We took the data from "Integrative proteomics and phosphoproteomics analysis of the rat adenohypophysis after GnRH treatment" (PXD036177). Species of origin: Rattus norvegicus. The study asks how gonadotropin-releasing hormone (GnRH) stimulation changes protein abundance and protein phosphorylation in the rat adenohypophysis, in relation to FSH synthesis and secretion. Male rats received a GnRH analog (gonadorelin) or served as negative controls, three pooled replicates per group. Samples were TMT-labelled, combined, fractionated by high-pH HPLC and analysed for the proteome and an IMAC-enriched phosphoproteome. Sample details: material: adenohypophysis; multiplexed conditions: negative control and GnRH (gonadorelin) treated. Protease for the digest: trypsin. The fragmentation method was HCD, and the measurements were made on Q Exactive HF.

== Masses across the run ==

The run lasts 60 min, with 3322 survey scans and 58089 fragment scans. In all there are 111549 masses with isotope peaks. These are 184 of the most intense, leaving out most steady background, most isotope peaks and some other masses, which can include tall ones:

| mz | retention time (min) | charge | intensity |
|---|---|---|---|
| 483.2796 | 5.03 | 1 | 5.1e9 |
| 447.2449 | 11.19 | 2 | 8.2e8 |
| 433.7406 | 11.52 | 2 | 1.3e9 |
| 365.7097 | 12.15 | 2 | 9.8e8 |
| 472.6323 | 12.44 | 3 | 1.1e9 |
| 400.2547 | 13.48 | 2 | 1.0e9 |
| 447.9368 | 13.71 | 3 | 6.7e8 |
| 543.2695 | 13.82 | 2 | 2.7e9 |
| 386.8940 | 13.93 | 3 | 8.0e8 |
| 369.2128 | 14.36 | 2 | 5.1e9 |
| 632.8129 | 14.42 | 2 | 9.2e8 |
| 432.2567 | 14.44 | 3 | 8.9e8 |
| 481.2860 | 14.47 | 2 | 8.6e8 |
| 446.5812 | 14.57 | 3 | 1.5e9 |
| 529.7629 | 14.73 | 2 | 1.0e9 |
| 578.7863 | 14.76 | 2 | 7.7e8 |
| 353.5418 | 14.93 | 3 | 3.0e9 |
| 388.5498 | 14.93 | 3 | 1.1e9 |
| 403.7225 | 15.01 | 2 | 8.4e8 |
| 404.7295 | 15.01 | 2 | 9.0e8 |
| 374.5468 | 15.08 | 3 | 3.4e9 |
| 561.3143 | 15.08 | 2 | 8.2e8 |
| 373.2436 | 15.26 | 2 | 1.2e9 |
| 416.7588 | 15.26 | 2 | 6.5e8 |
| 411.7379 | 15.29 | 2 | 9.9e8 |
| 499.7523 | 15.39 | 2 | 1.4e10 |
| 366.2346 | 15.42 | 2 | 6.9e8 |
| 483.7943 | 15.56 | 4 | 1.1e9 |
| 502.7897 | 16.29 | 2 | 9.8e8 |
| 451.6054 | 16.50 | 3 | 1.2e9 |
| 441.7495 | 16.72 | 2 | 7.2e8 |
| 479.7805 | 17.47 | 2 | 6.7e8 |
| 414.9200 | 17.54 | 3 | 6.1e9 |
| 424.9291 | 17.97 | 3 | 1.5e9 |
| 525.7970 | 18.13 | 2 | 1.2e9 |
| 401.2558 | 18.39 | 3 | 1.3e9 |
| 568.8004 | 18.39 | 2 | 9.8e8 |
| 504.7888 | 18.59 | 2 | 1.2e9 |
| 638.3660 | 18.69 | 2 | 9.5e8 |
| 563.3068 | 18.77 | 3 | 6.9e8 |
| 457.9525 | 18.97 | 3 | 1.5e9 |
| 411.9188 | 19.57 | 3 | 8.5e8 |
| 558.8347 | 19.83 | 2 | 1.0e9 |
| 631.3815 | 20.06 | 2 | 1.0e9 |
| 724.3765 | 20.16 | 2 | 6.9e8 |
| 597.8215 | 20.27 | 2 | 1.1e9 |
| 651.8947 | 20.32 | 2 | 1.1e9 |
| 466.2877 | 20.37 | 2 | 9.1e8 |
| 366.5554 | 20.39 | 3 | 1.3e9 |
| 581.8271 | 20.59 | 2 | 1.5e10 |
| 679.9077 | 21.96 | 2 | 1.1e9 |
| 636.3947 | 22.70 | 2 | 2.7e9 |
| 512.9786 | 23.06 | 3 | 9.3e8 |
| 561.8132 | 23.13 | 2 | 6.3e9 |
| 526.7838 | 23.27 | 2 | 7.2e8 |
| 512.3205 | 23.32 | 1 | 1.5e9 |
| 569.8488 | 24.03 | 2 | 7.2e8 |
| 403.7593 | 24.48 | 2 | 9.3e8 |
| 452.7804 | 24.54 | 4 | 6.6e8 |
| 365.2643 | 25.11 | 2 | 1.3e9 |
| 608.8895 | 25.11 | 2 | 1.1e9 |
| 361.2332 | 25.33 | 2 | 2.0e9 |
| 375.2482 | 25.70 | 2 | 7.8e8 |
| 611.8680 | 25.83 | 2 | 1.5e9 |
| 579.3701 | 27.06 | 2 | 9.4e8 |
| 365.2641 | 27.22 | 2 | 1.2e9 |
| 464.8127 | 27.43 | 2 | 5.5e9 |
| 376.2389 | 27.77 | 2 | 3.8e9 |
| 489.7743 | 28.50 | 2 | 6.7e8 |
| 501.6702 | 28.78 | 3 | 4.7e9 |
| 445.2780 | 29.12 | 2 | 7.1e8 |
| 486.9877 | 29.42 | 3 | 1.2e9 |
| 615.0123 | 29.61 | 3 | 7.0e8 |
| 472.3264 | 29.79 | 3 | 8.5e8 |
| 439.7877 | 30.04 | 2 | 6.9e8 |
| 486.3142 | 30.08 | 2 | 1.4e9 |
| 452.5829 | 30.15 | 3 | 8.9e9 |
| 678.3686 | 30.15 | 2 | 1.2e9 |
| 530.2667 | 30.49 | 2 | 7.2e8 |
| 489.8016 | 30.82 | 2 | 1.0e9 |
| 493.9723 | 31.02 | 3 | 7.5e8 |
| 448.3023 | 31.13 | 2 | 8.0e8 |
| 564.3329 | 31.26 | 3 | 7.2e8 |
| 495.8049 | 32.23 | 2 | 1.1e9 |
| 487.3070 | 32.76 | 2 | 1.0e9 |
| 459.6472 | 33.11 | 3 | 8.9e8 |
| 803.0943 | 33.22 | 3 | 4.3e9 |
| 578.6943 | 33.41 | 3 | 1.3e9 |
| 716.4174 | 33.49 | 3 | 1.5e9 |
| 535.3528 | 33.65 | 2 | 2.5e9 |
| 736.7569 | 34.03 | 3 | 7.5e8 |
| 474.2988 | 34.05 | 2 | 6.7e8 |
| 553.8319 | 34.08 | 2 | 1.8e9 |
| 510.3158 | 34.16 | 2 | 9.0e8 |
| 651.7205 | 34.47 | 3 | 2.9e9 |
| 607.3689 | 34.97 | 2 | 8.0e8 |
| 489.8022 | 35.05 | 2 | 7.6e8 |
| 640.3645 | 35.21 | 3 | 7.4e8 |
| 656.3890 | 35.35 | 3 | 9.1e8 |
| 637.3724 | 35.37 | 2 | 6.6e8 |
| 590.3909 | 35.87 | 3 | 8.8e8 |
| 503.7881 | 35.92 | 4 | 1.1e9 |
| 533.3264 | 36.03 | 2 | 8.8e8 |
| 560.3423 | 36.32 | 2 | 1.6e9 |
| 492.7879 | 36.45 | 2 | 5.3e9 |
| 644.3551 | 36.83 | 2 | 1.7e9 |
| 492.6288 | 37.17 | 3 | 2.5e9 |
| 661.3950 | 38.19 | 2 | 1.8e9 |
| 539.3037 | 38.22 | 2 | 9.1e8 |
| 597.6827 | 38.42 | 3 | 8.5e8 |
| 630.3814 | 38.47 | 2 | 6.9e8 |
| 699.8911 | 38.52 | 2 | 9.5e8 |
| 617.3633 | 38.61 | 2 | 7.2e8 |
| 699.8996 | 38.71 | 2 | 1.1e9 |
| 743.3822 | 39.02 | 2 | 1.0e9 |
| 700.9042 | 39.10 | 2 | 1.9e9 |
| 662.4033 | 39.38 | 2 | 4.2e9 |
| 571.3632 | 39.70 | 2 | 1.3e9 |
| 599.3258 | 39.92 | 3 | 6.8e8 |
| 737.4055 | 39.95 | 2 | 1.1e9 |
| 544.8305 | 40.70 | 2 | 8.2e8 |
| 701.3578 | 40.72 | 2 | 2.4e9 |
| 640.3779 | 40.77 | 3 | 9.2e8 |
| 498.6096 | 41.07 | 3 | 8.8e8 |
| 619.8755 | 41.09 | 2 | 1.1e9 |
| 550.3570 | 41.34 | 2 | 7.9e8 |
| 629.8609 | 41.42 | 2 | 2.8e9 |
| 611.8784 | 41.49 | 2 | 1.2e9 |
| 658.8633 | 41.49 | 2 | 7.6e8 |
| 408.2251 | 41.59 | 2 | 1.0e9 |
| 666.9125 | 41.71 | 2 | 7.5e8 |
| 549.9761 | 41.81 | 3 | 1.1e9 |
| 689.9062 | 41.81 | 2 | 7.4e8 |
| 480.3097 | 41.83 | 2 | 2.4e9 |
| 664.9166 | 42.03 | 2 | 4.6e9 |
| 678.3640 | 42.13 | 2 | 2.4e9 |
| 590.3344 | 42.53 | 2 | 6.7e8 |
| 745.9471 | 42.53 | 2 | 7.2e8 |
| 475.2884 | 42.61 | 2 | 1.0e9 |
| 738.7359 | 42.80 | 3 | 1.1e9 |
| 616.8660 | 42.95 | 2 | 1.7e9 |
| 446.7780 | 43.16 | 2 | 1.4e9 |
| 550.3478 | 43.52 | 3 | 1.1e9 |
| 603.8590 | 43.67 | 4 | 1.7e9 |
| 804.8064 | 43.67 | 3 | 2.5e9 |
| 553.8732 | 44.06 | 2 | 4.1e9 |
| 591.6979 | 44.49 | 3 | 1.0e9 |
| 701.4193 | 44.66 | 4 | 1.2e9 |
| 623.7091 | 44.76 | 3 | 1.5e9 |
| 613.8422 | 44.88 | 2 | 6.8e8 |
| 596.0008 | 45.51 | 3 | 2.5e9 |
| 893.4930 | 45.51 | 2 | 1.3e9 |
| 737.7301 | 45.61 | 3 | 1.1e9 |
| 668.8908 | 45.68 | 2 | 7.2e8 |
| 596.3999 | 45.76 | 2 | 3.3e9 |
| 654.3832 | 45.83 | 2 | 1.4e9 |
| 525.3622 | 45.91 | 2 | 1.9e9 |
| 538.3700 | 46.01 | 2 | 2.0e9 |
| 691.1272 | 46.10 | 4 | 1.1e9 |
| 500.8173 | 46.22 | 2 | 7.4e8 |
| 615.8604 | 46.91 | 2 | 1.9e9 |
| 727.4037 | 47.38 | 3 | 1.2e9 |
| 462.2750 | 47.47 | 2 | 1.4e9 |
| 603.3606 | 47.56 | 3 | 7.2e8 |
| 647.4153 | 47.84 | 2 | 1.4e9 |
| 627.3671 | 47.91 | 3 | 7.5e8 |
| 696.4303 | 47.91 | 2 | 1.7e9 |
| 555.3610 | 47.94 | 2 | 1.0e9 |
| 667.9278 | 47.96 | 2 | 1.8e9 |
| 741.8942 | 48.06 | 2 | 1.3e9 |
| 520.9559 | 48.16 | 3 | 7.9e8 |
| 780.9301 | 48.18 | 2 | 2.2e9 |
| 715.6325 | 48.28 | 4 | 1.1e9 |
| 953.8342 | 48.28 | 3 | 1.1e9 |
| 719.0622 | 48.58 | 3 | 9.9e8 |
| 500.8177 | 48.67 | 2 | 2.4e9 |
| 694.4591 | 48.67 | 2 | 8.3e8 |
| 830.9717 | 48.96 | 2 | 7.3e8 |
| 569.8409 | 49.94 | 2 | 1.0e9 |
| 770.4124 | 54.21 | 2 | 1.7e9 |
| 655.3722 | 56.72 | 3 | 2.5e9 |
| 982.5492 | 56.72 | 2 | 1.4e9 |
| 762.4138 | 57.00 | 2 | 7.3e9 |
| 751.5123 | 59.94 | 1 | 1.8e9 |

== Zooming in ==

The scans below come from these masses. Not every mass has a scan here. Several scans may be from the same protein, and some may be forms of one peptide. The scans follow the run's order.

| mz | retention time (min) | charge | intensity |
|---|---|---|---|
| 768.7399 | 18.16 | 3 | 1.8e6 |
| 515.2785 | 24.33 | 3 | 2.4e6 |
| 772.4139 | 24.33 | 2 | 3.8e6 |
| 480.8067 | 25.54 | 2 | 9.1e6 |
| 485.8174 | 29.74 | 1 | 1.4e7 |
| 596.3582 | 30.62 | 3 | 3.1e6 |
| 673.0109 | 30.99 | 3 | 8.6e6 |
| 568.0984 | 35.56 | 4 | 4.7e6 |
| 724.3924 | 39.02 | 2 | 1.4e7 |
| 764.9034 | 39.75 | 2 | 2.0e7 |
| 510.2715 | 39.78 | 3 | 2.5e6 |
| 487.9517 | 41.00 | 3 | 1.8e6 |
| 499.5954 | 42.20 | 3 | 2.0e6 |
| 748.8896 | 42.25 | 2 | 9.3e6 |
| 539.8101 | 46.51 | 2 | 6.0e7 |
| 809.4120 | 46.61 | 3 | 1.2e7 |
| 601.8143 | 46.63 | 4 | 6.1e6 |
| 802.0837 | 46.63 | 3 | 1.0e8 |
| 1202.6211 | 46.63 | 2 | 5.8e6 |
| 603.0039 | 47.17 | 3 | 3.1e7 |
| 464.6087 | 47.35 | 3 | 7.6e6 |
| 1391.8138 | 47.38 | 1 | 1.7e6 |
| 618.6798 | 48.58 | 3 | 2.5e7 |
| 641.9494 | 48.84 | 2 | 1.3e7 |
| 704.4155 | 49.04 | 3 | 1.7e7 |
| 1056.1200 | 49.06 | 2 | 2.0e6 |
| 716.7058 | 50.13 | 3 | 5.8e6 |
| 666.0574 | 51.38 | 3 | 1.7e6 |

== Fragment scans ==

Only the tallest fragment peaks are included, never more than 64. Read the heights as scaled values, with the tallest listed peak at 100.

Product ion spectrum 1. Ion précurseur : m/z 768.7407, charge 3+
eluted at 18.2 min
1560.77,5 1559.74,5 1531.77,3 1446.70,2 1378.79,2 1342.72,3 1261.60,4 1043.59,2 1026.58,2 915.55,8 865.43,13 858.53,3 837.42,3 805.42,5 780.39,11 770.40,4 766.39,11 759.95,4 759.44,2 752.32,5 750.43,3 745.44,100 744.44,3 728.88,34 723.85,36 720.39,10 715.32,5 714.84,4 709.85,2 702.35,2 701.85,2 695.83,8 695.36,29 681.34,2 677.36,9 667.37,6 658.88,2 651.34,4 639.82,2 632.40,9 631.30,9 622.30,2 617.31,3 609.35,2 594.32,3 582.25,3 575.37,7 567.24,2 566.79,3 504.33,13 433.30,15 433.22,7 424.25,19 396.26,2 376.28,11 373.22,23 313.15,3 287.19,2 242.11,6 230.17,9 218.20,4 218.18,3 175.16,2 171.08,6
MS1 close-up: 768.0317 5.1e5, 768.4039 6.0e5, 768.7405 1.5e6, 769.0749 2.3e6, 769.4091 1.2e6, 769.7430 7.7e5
Plausible peptides:
* (tmt)-GHP(ox)GTP(ox)GPP(ox)GEQGLP(ox)GAAGK(tmt) (fair)
Labelled peaks: int(P(ox)G) (171.08), cleaved tag (230.17), int(P(ox)GA) (242.11), b1 (287.19), int(P(ox)GAA) (313.15), y6++ (373.22), y1 (376.28), a2 (396.26), b2 (424.25), b7++ (433.22), y2 (433.30), y3 (504.33), b10++ (566.79), int(P(ox)GPP(ox)GE) (567.24), y4 (575.37), int(PP(ox)GEQG) (582.25), b4 (594.32), b11-H2O++ (622.30), b11++ (631.30), y5 (632.40), a5 (667.37), b5-H2O (677.36), b5 (695.36), b13-H2O++ (714.84), b13-NH3++ (715.32), y13++ (720.39), b13++ (723.85), y6 (745.44), b14++ (780.39), y15++ (805.42), y7 (858.53), b7 (865.43), y8 (915.55), y9-NH3 (1026.58), b11 (1261.60), y12 (1342.72), b13 (1446.70), a14 (1531.77), b14 (1559.74)

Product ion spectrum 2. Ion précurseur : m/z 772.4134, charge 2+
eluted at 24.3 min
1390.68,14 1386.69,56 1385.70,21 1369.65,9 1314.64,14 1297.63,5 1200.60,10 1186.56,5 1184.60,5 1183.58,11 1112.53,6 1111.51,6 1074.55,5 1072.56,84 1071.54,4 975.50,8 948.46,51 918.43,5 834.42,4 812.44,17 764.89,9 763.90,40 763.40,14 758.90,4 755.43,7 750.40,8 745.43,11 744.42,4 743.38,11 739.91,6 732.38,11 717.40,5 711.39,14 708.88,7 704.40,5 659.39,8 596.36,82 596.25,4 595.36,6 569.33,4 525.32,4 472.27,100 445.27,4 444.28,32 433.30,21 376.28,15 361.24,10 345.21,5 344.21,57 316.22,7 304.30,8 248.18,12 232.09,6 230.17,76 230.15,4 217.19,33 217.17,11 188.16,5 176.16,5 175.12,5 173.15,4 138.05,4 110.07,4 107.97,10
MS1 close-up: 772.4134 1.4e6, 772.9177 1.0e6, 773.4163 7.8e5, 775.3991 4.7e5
Plausible peptides:
* (tmt)-NQPYTDYGK(tmt) (firm)
Labelled peaks: cleaved tag (230.17), a1 (316.22), b1 (344.21), y1 (376.28), y2 (433.30), a2 (444.28), b2 (472.27), b3 (569.33), y3 (596.36), y4 (711.39), b4 (732.38), precursor-H2O++ (763.40), precursor-NH3++ (763.90), y5 (812.44), b6 (948.46), y6 (975.50), y7 (1072.56), b7 (1111.51), y8-NH3 (1183.58), y8 (1200.60)

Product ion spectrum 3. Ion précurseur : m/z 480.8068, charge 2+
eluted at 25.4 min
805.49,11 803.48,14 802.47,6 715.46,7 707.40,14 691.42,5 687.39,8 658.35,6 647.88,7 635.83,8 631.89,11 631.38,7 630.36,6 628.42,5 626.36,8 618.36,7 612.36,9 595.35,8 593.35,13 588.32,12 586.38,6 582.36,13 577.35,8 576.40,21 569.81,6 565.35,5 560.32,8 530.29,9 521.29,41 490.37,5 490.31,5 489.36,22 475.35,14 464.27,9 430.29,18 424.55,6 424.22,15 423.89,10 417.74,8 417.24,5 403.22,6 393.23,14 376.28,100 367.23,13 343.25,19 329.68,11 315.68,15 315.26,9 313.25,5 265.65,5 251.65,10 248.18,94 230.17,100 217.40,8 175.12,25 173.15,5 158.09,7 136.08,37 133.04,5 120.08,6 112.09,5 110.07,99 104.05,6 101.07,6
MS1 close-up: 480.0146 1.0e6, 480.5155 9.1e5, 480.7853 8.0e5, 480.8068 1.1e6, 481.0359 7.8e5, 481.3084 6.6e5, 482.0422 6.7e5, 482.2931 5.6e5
Plausible peptides: none found

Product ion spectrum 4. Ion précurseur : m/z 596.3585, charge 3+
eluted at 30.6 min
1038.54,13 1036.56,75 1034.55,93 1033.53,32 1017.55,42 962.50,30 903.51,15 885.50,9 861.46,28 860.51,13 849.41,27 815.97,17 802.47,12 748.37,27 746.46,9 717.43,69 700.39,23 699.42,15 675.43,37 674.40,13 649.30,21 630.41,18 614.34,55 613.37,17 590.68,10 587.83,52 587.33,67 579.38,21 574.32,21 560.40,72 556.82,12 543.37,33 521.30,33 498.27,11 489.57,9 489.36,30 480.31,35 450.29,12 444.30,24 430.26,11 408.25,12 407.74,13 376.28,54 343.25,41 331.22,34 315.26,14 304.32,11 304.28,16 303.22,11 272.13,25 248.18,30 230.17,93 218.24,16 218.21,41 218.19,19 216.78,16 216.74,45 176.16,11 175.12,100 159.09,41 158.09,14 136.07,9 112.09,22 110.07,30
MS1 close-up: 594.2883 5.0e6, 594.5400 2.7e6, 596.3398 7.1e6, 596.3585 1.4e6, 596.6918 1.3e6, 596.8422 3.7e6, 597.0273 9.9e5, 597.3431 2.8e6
Plausible peptides:
* (tmt)-RPYAPINAN(deam)AIK(tmt) (firm)
Labelled peaks: immonium R-NH3 (112.09), immonium Y (136.07), cleaved tag (230.17), y1 (376.28), b5++ (407.74), y2 (489.36), b7++ (521.30), y3-NH3 (543.37), b8++ (556.82), y3 (560.40), precursor-NH3+++ (590.68), b9++ (614.34), y4 (675.43), b4-H2O (699.42), b4-NH3 (700.39), b4 (717.43), y5 (746.46), y6 (860.51)

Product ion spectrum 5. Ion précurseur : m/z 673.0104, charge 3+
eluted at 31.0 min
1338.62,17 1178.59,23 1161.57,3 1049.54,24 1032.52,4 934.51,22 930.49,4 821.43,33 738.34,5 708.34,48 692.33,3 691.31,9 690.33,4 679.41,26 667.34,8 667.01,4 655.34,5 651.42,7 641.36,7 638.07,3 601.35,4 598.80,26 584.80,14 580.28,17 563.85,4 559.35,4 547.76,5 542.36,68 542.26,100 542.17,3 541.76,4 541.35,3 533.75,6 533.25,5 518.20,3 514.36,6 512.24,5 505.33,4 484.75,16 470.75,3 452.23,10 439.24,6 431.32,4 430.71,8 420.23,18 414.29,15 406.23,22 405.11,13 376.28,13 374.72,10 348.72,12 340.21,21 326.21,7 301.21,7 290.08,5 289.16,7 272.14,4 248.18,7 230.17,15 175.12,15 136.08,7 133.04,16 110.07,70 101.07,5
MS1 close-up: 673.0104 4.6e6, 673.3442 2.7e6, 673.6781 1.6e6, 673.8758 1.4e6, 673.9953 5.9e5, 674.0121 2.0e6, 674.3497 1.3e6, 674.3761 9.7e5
Plausible peptides:
* (tmt)-ALQHC(cam)EDLIQQYNR (firm)
Labelled peaks: immonium Q (101.07), immonium H (110.07), immonium C(cam) (133.04), immonium Y (136.08), y1 (175.12), cleaved tag (230.17), y2-NH3 (272.14), y2 (289.16), int(C(cam)E) (290.08), b1 (301.21), b4++ (340.21), int(C(cam)ED) (405.11), b2 (414.29), b5++ (420.23), y3 (452.23), b6++ (484.75), a3 (514.36), int(C(cam)EDL) (518.20), b7-H2O++ (533.25), b7-NH3++ (533.75), int(HC(cam)ED) (542.17), b7++ (542.26), b3 (542.36), y4 (580.28), b8++ (598.80), a4 (651.42), b9++ (655.34), precursor-H2O+++ (667.01), precursor-NH3+++ (667.34), b4 (679.41), y5-NH3 (691.31), y5 (708.34), y11++ (738.34), y6 (821.43), y7 (934.51), y8-NH3 (1032.52), y8 (1049.54), y9 (1178.59), y10 (1338.62)

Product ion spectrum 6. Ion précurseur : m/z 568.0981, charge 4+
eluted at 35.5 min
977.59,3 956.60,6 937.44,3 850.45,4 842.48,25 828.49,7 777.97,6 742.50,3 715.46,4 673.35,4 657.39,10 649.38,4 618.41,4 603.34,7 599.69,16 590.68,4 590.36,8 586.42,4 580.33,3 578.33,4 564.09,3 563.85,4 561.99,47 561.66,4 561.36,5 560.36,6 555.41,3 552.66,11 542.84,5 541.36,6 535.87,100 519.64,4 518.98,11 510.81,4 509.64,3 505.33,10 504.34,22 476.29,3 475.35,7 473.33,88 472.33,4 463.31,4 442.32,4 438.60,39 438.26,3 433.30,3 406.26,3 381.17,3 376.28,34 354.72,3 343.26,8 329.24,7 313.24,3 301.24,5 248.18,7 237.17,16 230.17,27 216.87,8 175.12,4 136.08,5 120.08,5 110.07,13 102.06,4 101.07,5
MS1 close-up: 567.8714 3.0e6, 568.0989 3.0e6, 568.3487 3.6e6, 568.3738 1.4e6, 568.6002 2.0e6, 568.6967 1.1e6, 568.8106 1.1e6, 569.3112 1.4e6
Plausible peptides:
* (tmt)-RPNFK(tmt)PDIQEIPK(tmt) (firm)
Labelled peaks: immonium Q (101.07), immonium E (102.06), immonium F (120.08), cleaved tag (230.17), y2++ (237.17), y1 (376.28), b7+++ (438.60), y2 (473.33), b8+++ (476.29), b9+++ (518.98), b5-NH3++ (542.84), b10+++ (561.99), y3 (586.42), b11+++ (599.69), b7++ (657.39), y4 (715.46), b9++ (777.97), y10-NH3++ (828.49), b10++ (842.48), y6 (956.60)

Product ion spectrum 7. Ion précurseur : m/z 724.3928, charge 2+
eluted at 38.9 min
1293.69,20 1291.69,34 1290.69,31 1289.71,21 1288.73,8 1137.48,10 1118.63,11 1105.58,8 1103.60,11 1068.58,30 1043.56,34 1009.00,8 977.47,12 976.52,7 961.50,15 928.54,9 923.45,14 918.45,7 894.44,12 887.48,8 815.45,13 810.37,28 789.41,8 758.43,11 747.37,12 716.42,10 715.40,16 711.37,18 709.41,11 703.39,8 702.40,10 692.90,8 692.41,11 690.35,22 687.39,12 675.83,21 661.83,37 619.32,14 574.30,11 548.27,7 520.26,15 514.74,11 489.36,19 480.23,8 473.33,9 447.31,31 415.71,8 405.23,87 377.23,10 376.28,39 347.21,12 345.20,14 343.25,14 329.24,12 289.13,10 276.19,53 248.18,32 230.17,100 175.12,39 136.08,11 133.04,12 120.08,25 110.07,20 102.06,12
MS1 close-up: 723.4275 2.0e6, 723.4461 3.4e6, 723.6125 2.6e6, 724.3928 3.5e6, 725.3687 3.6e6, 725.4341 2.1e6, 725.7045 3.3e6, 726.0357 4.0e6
Plausible peptides:
* (tmt)-LEQTGETERR (tentative)
Labelled peaks: immonium E (102.06), y1 (175.12), cleaved tag (230.17), b1 (343.25), y7-H2O++ (415.71), y8-NH3++ (480.23), y5 (690.35), y6 (747.37), b5 (758.43), b6 (887.48)

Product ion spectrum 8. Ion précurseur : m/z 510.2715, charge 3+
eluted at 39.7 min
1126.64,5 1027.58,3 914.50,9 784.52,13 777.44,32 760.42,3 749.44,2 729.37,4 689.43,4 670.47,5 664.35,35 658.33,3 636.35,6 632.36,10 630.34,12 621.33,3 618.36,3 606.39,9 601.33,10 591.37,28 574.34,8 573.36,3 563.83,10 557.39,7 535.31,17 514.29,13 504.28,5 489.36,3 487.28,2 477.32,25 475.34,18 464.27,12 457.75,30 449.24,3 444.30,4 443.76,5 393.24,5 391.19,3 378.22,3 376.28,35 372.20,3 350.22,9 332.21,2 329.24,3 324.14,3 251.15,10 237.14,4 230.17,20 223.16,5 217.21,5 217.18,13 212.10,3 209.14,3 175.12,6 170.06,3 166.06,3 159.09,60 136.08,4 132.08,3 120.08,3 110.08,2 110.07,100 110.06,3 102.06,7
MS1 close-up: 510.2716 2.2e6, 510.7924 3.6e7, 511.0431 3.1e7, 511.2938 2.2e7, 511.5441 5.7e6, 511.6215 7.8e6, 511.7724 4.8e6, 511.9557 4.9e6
Plausible peptides:
* (tmt)-VWDPNSPLTDR (good)
Labelled peaks: immonium W (159.09), y1 (175.12), cleaved tag (230.17), b1 (329.24), y3 (391.19), y4 (504.28), y5 (601.33), b3 (630.34)
Probably co-isolated: (tmt)-TLLLNHMVK(tmt), 3+, precursor 509.66. Ions: y1 (376.28), b2 (444.30), y2 (475.34), b3 (557.39), y3 (606.39), b4 (670.47), b5 (784.52)

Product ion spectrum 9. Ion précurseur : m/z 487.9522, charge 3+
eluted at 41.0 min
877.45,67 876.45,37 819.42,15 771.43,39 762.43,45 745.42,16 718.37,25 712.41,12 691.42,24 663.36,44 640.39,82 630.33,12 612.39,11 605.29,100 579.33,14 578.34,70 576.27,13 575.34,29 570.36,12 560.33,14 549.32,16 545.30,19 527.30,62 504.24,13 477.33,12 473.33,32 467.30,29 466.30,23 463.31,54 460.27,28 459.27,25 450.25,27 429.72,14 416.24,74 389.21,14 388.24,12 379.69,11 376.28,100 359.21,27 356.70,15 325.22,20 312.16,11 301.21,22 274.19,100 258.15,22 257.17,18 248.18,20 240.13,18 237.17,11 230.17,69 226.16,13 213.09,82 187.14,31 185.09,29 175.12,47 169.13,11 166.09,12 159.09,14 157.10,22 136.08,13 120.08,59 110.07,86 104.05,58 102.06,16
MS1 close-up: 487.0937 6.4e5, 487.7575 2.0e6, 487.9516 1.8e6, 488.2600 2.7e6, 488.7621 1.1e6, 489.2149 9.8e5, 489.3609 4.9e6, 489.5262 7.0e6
Plausible peptides: not identified

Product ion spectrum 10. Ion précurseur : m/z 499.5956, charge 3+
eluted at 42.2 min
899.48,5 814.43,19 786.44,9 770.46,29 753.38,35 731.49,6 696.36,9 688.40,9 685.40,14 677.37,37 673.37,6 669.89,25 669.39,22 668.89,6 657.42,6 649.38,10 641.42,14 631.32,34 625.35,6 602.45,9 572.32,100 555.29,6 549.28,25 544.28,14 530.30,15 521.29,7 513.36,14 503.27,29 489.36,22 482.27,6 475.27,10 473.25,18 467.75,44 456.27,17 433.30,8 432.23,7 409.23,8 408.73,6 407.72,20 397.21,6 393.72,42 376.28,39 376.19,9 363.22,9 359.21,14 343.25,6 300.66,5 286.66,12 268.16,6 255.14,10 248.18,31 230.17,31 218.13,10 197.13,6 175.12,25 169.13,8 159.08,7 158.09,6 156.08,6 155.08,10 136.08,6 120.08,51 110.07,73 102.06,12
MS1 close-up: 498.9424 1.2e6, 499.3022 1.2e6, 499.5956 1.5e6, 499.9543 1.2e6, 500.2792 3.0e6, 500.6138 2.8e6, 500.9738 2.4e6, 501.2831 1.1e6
Plausible peptides:
* (tmt)-DGFFGLSASNPR (firm)
Labelled peaks: immonium F (120.08), y1-NH3 (158.09), y1 (175.12), cleaved tag (230.17), y2-NH3 (255.14), y4 (473.25), a3 (521.29), y5 (544.28), b3 (549.28), y6 (631.32), b4 (696.36), b5 (753.38)

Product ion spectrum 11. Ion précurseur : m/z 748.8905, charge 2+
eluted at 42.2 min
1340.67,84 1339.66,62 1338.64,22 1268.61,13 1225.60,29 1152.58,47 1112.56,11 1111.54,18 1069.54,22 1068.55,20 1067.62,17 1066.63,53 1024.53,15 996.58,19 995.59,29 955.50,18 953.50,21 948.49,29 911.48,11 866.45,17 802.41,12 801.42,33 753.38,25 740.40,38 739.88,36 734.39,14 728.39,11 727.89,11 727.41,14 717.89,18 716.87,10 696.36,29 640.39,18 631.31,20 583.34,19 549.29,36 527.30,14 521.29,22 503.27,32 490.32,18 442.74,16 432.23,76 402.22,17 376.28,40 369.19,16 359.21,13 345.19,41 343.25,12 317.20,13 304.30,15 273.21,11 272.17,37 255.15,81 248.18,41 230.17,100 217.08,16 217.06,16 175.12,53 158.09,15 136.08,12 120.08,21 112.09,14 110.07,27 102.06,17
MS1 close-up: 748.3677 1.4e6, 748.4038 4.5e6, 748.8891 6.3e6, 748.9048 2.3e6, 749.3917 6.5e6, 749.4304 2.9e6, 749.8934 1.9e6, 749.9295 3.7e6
The same neutral mass as scan 10, at another charge and at about the same time. The peaks in common include that scan's b3, b4, b5, y1 and y6.
Plausible peptides:
* (tmt)-DGFFGLSASNPR (firm)
Labelled peaks: immonium R-NH3 (112.09), immonium F (120.08), y1-NH3 (158.09), y1 (175.12), cleaved tag (230.17), y2-NH3 (255.15), y2 (272.17), a1 (317.20), y3-NH3 (369.19), b2 (402.22), a3 (521.29), b3 (549.29), y6 (631.31), b4 (696.36), precursor-H2O++ (739.88), b5 (753.38), y8 (801.42), b6 (866.45), y9 (948.49), b7 (953.50), b8 (1024.53), b9 (1111.54), y11 (1152.58), b10 (1225.60)

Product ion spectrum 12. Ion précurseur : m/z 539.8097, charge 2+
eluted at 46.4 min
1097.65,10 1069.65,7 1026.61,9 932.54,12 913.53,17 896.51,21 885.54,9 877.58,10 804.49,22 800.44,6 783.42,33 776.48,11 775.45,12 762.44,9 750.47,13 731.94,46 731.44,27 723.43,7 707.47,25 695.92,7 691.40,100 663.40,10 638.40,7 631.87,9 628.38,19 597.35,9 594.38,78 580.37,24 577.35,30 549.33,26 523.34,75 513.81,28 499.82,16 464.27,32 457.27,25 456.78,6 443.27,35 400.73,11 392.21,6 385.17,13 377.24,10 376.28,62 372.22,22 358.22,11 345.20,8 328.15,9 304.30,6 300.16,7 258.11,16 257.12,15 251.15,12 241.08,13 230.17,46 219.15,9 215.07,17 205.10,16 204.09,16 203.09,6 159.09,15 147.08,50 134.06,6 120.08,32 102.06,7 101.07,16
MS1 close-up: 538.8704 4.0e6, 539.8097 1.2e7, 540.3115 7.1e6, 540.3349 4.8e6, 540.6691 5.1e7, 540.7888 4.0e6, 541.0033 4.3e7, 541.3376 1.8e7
Plausible peptides:
* (tmt)-FSLNLQQ (firm)
Labelled peaks: immonium Q (101.07), immonium F (120.08), y1 (147.08), cleaved tag (230.17), y2-H2O (257.12), y2-NH3 (258.11), b1 (377.24), b2 (464.27), b3 (577.35), b4 (691.40), b5 (804.49), b6 (932.54)

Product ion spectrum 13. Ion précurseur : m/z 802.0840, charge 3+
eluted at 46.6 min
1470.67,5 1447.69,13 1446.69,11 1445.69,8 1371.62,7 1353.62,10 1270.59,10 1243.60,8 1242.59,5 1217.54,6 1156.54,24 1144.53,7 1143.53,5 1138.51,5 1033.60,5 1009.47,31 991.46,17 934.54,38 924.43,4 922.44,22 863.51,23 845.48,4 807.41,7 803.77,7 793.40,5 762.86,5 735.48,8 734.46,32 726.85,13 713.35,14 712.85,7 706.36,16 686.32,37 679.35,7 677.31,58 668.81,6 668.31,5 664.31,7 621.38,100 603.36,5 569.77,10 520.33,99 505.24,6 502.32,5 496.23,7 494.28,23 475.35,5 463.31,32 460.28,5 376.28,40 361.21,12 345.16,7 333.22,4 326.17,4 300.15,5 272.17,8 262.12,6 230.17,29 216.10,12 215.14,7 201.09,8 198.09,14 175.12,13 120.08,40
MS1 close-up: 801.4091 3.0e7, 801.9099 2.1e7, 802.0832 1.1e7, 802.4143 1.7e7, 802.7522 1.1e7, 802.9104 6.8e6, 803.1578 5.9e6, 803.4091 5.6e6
Plausible peptides:
* (tmt)-TYPDTDSFNTVAEITGSK(tmt) (firm)
Labelled peaks: immonium F (120.08), int(NT-H2O) (198.09), int(AE) (201.09), int(IT) (215.14), int(NT) (216.10), cleaved tag (230.17), int(FN) (262.12), int(VAE) (300.15), y1 (376.28), y2 (463.31), b2 (494.28), y3-H2O (502.32), y3 (520.33), y4-H2O (603.36), y4 (621.38), b4 (706.36), y5 (734.46), b5 (807.41), y6 (863.51), b6 (922.44), y7 (934.54), b7-H2O (991.46), b7 (1009.47), y8 (1033.60), b8 (1156.54), a9 (1242.59), b9 (1270.59), b10-H2O (1353.62), b10 (1371.62)

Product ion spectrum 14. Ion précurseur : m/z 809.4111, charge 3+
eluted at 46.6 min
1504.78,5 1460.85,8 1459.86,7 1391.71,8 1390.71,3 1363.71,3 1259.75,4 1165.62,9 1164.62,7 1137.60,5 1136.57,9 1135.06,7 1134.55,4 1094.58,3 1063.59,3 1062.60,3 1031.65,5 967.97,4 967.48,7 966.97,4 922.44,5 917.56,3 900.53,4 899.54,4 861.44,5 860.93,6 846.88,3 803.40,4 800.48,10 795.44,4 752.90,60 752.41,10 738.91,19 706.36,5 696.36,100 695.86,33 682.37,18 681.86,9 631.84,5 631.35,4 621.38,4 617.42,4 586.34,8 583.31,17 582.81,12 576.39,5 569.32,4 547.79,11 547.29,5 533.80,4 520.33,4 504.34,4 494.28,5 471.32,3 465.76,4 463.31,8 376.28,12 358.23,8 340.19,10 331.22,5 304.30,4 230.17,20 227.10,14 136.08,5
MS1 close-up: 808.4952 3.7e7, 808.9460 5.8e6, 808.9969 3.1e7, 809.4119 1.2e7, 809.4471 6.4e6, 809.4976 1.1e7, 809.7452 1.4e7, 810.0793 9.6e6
Plausible peptides:
* (tmt)-TYPDTDSFNTVAEITGSK(tmt) plus a sodium ion in place of a proton (+21.982 Da), site not determined (tentative)
Labelled peaks: immonium Y (136.08), cleaved tag (230.17), b1 (331.22), y1 (376.28), y2 (463.31), b2 (494.28), y3 (520.33), y4 (621.38), b4 (706.36), y12++ (752.90), precursor-H2O+++ (803.40), y14++ (860.93), b6 (922.44), y16++ (966.97), y12 (1504.78)

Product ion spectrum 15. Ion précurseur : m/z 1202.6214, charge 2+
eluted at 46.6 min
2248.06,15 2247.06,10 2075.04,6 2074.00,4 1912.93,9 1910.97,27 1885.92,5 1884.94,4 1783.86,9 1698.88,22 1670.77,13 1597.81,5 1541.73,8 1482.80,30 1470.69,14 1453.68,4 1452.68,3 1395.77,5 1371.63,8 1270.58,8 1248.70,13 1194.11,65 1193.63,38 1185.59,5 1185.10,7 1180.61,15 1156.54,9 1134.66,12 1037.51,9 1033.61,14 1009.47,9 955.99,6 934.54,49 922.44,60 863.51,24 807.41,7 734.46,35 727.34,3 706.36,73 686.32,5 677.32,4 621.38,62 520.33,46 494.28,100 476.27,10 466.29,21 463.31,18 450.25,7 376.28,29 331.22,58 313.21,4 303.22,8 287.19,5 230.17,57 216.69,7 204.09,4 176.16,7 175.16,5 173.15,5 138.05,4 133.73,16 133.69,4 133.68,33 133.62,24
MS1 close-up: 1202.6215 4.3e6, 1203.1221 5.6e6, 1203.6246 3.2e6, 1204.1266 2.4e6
The same neutral mass as scan 13, at another charge and at about the same time. Recurring here: that scan's y1, y2, y3, y4, y5, y6, y7 and y8.
Plausible peptides:
* (tmt)-TYPDTDSFNTVAEITGSK(tmt) (firm)
Labelled peaks: cleaved tag (230.17), a1 (303.22), b1 (331.22), y1 (376.28), y2 (463.31), a2 (466.29), b2-H2O (476.27), b2 (494.28), y3 (520.33), y4 (621.38), b4 (706.36), y5 (734.46), b5 (807.41), y6 (863.51), b6 (922.44), y7 (934.54), y16++ (955.99), b7 (1009.47), y8 (1033.61), y17++ (1037.51), y9 (1134.66), b8 (1156.54), precursor-NH3++ (1194.11), y10 (1248.70), b9 (1270.58), b10 (1371.63), y11 (1395.77), b11-H2O (1452.68), b11-H2O isotope (1453.68), b11 (1470.69), y12 (1482.80), b12 (1541.73), b13 (1670.77), y14 (1698.88), b14 (1783.86), y16 (1910.97), y17 (2074.00)

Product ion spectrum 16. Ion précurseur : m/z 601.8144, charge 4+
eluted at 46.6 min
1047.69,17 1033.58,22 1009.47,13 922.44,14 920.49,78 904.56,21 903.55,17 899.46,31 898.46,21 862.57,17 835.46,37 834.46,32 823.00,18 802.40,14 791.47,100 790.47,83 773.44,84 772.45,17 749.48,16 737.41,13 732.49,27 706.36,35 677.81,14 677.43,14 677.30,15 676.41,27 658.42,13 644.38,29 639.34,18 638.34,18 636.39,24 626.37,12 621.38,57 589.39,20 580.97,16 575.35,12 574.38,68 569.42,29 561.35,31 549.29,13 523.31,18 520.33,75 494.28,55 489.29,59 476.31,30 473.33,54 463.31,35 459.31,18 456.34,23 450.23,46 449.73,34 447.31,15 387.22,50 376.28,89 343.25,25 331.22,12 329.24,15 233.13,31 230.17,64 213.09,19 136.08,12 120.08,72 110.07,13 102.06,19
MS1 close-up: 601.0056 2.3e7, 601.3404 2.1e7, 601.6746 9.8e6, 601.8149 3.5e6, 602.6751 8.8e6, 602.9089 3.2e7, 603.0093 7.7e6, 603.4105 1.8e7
The same neutral mass as scan 15, in a different charge state and at about the same time. Recurring here: scan 15's b2, b4, b6, b7, y1, y2, y3 and y4.
Plausible peptides:
* (tmt)-TYPDTDSFNTVAEITGSK(tmt) (firm)
Labelled peaks: immonium E (102.06), immonium F (120.08), immonium Y (136.08), cleaved tag (230.17), b1 (331.22), y1 (376.28), y2 (463.31), b2 (494.28), y3 (520.33), y4 (621.38), b4 (706.36), y15-H2O++ (898.46), b6 (922.44), b7 (1009.47)

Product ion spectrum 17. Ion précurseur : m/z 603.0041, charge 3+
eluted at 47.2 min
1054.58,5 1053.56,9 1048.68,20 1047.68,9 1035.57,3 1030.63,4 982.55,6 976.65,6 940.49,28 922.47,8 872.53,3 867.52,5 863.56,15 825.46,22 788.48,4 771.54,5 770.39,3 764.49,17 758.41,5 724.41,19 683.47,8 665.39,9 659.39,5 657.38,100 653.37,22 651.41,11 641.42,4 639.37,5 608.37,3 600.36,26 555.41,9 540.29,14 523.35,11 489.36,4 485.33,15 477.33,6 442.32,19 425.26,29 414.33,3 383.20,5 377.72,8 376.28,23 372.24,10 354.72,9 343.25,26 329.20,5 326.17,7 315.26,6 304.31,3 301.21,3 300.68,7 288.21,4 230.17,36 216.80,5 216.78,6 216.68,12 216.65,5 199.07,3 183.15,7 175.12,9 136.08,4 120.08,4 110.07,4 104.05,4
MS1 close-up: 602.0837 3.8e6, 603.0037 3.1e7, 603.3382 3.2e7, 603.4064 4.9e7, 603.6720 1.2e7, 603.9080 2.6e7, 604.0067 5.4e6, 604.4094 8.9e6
Plausible peptides:
* (tmt)-AALDGPLDTALDHLR (firm)
Labelled peaks: immonium H (110.07), y1 (175.12), cleaved tag (230.17), y2 (288.21), b1 (301.21), int(PLD) (326.17), b2 (372.24), int(LDGP) (383.20), y3 (425.26), b3 (485.33), y4 (540.29), b4 (600.36), b5-H2O (639.37), y5 (653.37), b5 (657.38), y6 (724.41), y7 (825.46), b7 (867.52), y8-H2O (922.47), y8 (940.49), b8 (982.55), y9-H2O (1035.57), y9 (1053.56)

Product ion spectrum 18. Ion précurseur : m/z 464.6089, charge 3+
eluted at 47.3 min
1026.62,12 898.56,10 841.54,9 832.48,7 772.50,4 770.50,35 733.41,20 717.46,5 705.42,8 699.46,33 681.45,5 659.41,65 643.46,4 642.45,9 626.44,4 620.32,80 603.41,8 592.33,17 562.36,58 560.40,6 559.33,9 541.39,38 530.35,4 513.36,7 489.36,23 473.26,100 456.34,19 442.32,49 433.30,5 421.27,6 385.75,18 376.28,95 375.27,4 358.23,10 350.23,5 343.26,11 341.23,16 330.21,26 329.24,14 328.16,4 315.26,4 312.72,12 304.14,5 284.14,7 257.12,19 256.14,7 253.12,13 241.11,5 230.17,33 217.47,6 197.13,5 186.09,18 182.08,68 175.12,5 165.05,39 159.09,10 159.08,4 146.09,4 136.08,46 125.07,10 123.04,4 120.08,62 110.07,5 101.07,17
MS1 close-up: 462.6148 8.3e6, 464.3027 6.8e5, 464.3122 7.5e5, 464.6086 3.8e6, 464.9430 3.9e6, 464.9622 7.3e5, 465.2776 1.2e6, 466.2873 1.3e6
Plausible peptides:
* (tmt)-QDFLPWK(tmt) (firm)
Labelled peaks: immonium Q (101.07), immonium F (120.08), immonium W (159.09), cleaved tag (230.17), int(PW-CO) (256.14), int(PW) (284.14), y3++ (330.21), b1 (358.23), y1 (376.28), b2 (473.26), y2 (562.36), a3 (592.33), b3 (620.32), y3 (659.41), a4 (705.42), b4 (733.41), y4 (772.50)

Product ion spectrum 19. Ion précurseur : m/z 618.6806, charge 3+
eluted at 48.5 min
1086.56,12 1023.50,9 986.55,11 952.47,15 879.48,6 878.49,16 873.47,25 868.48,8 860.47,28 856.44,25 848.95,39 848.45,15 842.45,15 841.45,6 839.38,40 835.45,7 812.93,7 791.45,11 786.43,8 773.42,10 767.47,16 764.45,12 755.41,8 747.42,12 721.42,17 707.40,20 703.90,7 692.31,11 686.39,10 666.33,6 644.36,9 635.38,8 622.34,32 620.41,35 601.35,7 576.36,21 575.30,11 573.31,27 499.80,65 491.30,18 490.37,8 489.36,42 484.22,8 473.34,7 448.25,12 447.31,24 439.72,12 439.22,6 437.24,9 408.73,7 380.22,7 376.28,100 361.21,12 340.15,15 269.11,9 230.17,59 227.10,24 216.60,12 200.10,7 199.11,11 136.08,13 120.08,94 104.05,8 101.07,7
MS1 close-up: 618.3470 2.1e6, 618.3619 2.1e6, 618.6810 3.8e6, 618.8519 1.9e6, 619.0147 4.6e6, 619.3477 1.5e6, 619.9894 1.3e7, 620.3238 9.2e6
Plausible peptides:
* (tmt)-TPM(ox)IAGGLFVMDK(tmt) (good)
Labelled peaks: immonium M (104.05), immonium F (120.08), cleaved tag (230.17), y4++ (361.21), y1 (376.28), y2 (491.30), b3 (575.30), y3 (622.34), y4 (721.42), y5 (868.48), b7 (873.47), b8 (986.55)

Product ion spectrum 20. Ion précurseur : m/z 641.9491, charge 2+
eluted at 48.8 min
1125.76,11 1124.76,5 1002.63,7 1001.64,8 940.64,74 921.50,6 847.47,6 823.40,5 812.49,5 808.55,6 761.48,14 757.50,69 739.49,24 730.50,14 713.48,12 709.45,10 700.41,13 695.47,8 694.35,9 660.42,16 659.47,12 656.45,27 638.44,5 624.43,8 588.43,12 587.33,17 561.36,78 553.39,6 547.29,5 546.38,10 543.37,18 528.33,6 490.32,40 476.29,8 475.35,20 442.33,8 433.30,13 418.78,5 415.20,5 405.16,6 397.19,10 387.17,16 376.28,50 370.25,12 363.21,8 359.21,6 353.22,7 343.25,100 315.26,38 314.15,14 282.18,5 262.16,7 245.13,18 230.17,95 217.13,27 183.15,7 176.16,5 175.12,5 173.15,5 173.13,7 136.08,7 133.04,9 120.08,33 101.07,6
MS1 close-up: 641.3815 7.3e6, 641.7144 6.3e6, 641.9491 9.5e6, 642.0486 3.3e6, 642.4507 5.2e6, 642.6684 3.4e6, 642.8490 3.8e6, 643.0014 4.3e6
Plausible peptides:
* (tmt)-LPLAAIVK(tmt) (firm)
Labelled peaks: cleaved tag (230.17), int(PLA) (282.18), a1 (315.26), b1 (343.25), int(PLAA) (353.22), y1 (376.28), y2 (475.35), b3 (553.39), y3 (588.43), b4 (624.43), y4 (659.47), b5 (695.47), y5-NH3 (713.48), y5 (730.50), b6 (808.55), y7 (940.64)
Probably co-isolated: (tmt)-IVTLTPFC(cam)TVANK(tmt), 3+, precursor 641.38. Ions: b2 (442.33), y2 (490.32), b3 (543.37), y3 (561.36), b4 (656.45), y4 (660.42), b5 (757.50), y5 (761.48), y6 (921.50)

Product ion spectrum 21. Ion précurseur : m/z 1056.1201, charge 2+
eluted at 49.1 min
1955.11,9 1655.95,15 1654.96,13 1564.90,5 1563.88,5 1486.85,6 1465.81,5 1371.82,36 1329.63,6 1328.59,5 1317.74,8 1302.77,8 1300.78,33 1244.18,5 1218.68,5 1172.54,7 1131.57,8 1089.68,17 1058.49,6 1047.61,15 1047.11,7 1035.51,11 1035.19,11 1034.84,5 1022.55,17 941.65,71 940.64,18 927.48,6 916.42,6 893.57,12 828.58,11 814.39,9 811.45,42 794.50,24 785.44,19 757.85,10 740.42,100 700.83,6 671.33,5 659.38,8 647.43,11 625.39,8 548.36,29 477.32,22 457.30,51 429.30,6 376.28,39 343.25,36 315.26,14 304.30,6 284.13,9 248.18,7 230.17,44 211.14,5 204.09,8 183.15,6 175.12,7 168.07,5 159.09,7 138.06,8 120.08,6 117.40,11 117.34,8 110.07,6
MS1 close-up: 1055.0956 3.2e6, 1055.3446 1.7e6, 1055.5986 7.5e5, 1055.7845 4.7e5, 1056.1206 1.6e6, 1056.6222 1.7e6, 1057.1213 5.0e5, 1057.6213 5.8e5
Plausible peptides:
* (tmt)-LNPADAPNPVVFVATK(tmt) (firm)
Labelled peaks: immonium F (120.08), cleaved tag (230.17), int(PAD) (284.13), a1 (315.26), b1 (343.25), y1 (376.28), a2 (429.30), b2 (457.30), y2 (477.32), y3 (548.36), b4 (625.39), y4 (647.43), b5 (740.42), y5 (794.50), b6 (811.45), y6 (893.57), b8 (1022.55), precursor-H2O++ (1047.11), precursor-NH3++ (1047.61), y8 (1089.68), b10 (1218.68), y10 (1300.78), b11 (1317.74), y11 (1371.82), y12 (1486.85), b13 (1563.88), b13 isotope (1564.90)

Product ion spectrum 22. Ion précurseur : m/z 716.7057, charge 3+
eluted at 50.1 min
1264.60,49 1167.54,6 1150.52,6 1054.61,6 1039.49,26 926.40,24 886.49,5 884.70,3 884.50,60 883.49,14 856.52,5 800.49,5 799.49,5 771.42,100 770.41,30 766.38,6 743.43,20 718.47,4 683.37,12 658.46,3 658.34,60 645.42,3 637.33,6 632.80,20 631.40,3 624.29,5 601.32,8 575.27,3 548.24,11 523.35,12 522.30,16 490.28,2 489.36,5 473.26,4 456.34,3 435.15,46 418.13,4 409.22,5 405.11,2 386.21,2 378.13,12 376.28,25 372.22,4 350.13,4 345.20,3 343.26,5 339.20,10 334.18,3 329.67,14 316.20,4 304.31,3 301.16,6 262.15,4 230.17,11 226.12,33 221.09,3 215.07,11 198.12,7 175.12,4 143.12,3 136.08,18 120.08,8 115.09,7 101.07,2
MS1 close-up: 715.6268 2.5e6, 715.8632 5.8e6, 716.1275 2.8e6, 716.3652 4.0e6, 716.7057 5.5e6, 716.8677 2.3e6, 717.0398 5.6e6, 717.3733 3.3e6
Plausible peptides:
* (tmt)-DQQGIIPQLC(cam)EDLFSR (firm)
Labelled peaks: immonium Q (101.07), immonium F (120.08), y1 (175.12), int(PQ-CO) (198.12), int(PQ) (226.12), cleaved tag (230.17), y2 (262.15), int(IPQ) (339.20), b1 (345.20), int(C(cam)ED) (405.11), y3 (409.22), b2 (473.26), y4 (522.30), y9-H2O++ (575.27), b3 (601.32), y10-NH3++ (624.29), y10++ (632.80), y5 (637.33), b4 (658.34), a5 (743.43), y6 (766.38), b5 (771.42), b6 (884.50), y7 (926.40), y8 (1039.49), y9-NH3 (1150.52), y9 (1167.54), y10 (1264.60)

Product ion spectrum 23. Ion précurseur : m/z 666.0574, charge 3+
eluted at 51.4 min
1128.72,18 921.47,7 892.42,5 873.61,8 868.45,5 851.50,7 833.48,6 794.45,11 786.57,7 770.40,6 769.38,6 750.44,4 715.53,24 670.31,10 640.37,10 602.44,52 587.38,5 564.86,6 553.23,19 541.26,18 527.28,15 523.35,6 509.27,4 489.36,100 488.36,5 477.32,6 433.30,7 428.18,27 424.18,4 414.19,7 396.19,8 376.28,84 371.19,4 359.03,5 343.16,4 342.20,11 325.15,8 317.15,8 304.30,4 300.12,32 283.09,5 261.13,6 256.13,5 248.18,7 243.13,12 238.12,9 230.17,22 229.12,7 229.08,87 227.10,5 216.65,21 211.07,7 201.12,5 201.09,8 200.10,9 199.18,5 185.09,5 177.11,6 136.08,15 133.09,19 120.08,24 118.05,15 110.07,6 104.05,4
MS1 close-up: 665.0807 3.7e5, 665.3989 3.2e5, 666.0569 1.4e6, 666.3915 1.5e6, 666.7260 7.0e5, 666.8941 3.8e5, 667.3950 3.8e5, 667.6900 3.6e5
Plausible peptides: none found

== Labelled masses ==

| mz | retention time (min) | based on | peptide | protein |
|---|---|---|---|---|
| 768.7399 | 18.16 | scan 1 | (tmt)-GHP(ox)GTP(ox)GPP(ox)GEQGLP(ox)GAAGK(tmt) (uncertain) | Col11a1, if the peptide is right |
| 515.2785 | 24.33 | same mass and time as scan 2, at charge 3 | (tmt)-NQPYTDYGK(tmt) | Cpq |
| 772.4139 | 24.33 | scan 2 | (tmt)-NQPYTDYGK(tmt) | Cpq |
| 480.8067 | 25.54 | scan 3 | unknown | - |
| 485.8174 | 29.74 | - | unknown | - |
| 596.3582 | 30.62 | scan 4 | (tmt)-RPYAPINAN(deam)AIK(tmt) | Mta2 |
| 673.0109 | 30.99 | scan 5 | (tmt)-ALQHC(cam)EDLIQQYNR | Wapl |
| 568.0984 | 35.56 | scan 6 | (tmt)-RPNFK(tmt)PDIQEIPK(tmt) | Wapl |
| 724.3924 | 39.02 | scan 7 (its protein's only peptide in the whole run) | (tmt)-LEQTGETERR (only a guess) | RT1.EC3, if the peptide is right (rests on one peptide) |
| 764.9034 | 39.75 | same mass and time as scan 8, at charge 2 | (tmt)-VWDPNSPLTDR | a variant or close relative of Mta2 |
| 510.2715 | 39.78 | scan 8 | (tmt)-VWDPNSPLTDR | a variant or close relative of Mta2 |
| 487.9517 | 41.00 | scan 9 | unknown | - |
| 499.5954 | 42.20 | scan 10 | (tmt)-DGFFGLSASNPR | Lamb2 |
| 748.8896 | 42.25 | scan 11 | (tmt)-DGFFGLSASNPR | Lamb2 |
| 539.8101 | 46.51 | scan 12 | (tmt)-FSLNLQQ | Galnt2 |
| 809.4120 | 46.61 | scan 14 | (tmt)-TYPDTDSFNTVAEITGSK(tmt) and a sodium ion in place of a proton (+21.982 Da), position not fixed by the fragments (only a guess) | Cpq, if the peptide is right |
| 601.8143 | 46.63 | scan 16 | (tmt)-TYPDTDSFNTVAEITGSK(tmt) | Cpq |
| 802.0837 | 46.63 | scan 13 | (tmt)-TYPDTDSFNTVAEITGSK(tmt) | Cpq |
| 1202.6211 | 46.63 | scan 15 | (tmt)-TYPDTDSFNTVAEITGSK(tmt) | Cpq |
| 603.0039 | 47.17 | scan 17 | (tmt)-AALDGPLDTALDHLR | Kif1a |
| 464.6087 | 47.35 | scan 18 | (tmt)-QDFLPWK(tmt) | Mta2 |
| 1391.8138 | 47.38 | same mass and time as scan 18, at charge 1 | (tmt)-QDFLPWK(tmt) | Mta2 |
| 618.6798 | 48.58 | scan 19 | (tmt)-TPM(ox)IAGGLFVMDK(tmt) | Galnt2 |
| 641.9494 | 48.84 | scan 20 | (tmt)-LPLAAIVK(tmt) | Mta2 |
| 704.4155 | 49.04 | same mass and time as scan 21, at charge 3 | (tmt)-LNPADAPNPVVFVATK(tmt) | Mta2 |
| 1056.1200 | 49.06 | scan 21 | (tmt)-LNPADAPNPVVFVATK(tmt) | Mta2 |
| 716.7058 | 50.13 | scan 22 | (tmt)-DQQGIIPQLC(cam)EDLFSR | Kif1a |
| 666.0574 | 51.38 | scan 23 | unknown | - |

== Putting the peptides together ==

- Scans 2, 13, 15 and 16: 2 peptides of Carboxypeptidase Q (Cpq, Q6IRK9). These scans cover residues 174-182 and 262-279 of its 472 residues. Scan 14 may belong here too.
- Scans 4, 8, 18, 20 and 21: 5 peptides of Metastasis-associated gene family, member 2 (Mta2, B2GV01) or of its close relatives.
- Scans 5 and 6: 2 peptides of Wings apart-like protein homolog (Wapl, D4ADT3). These scans cover residues 48-60 and 895-908 of its 1198 residues.
- Scans 12 and 19: 2 peptides of Polypeptide N-acetylgalactosaminyltransferase (Galnt2, B5DF50). These scans cover residues 301-313 and 563-569 of its 569 residues.
- Scans 17 and 22: 2 peptides of Kinesin-like protein KIF1A (Kif1a, F1M4A4). These scans cover residues 114-129 and 989-1003 of its 1707 residues.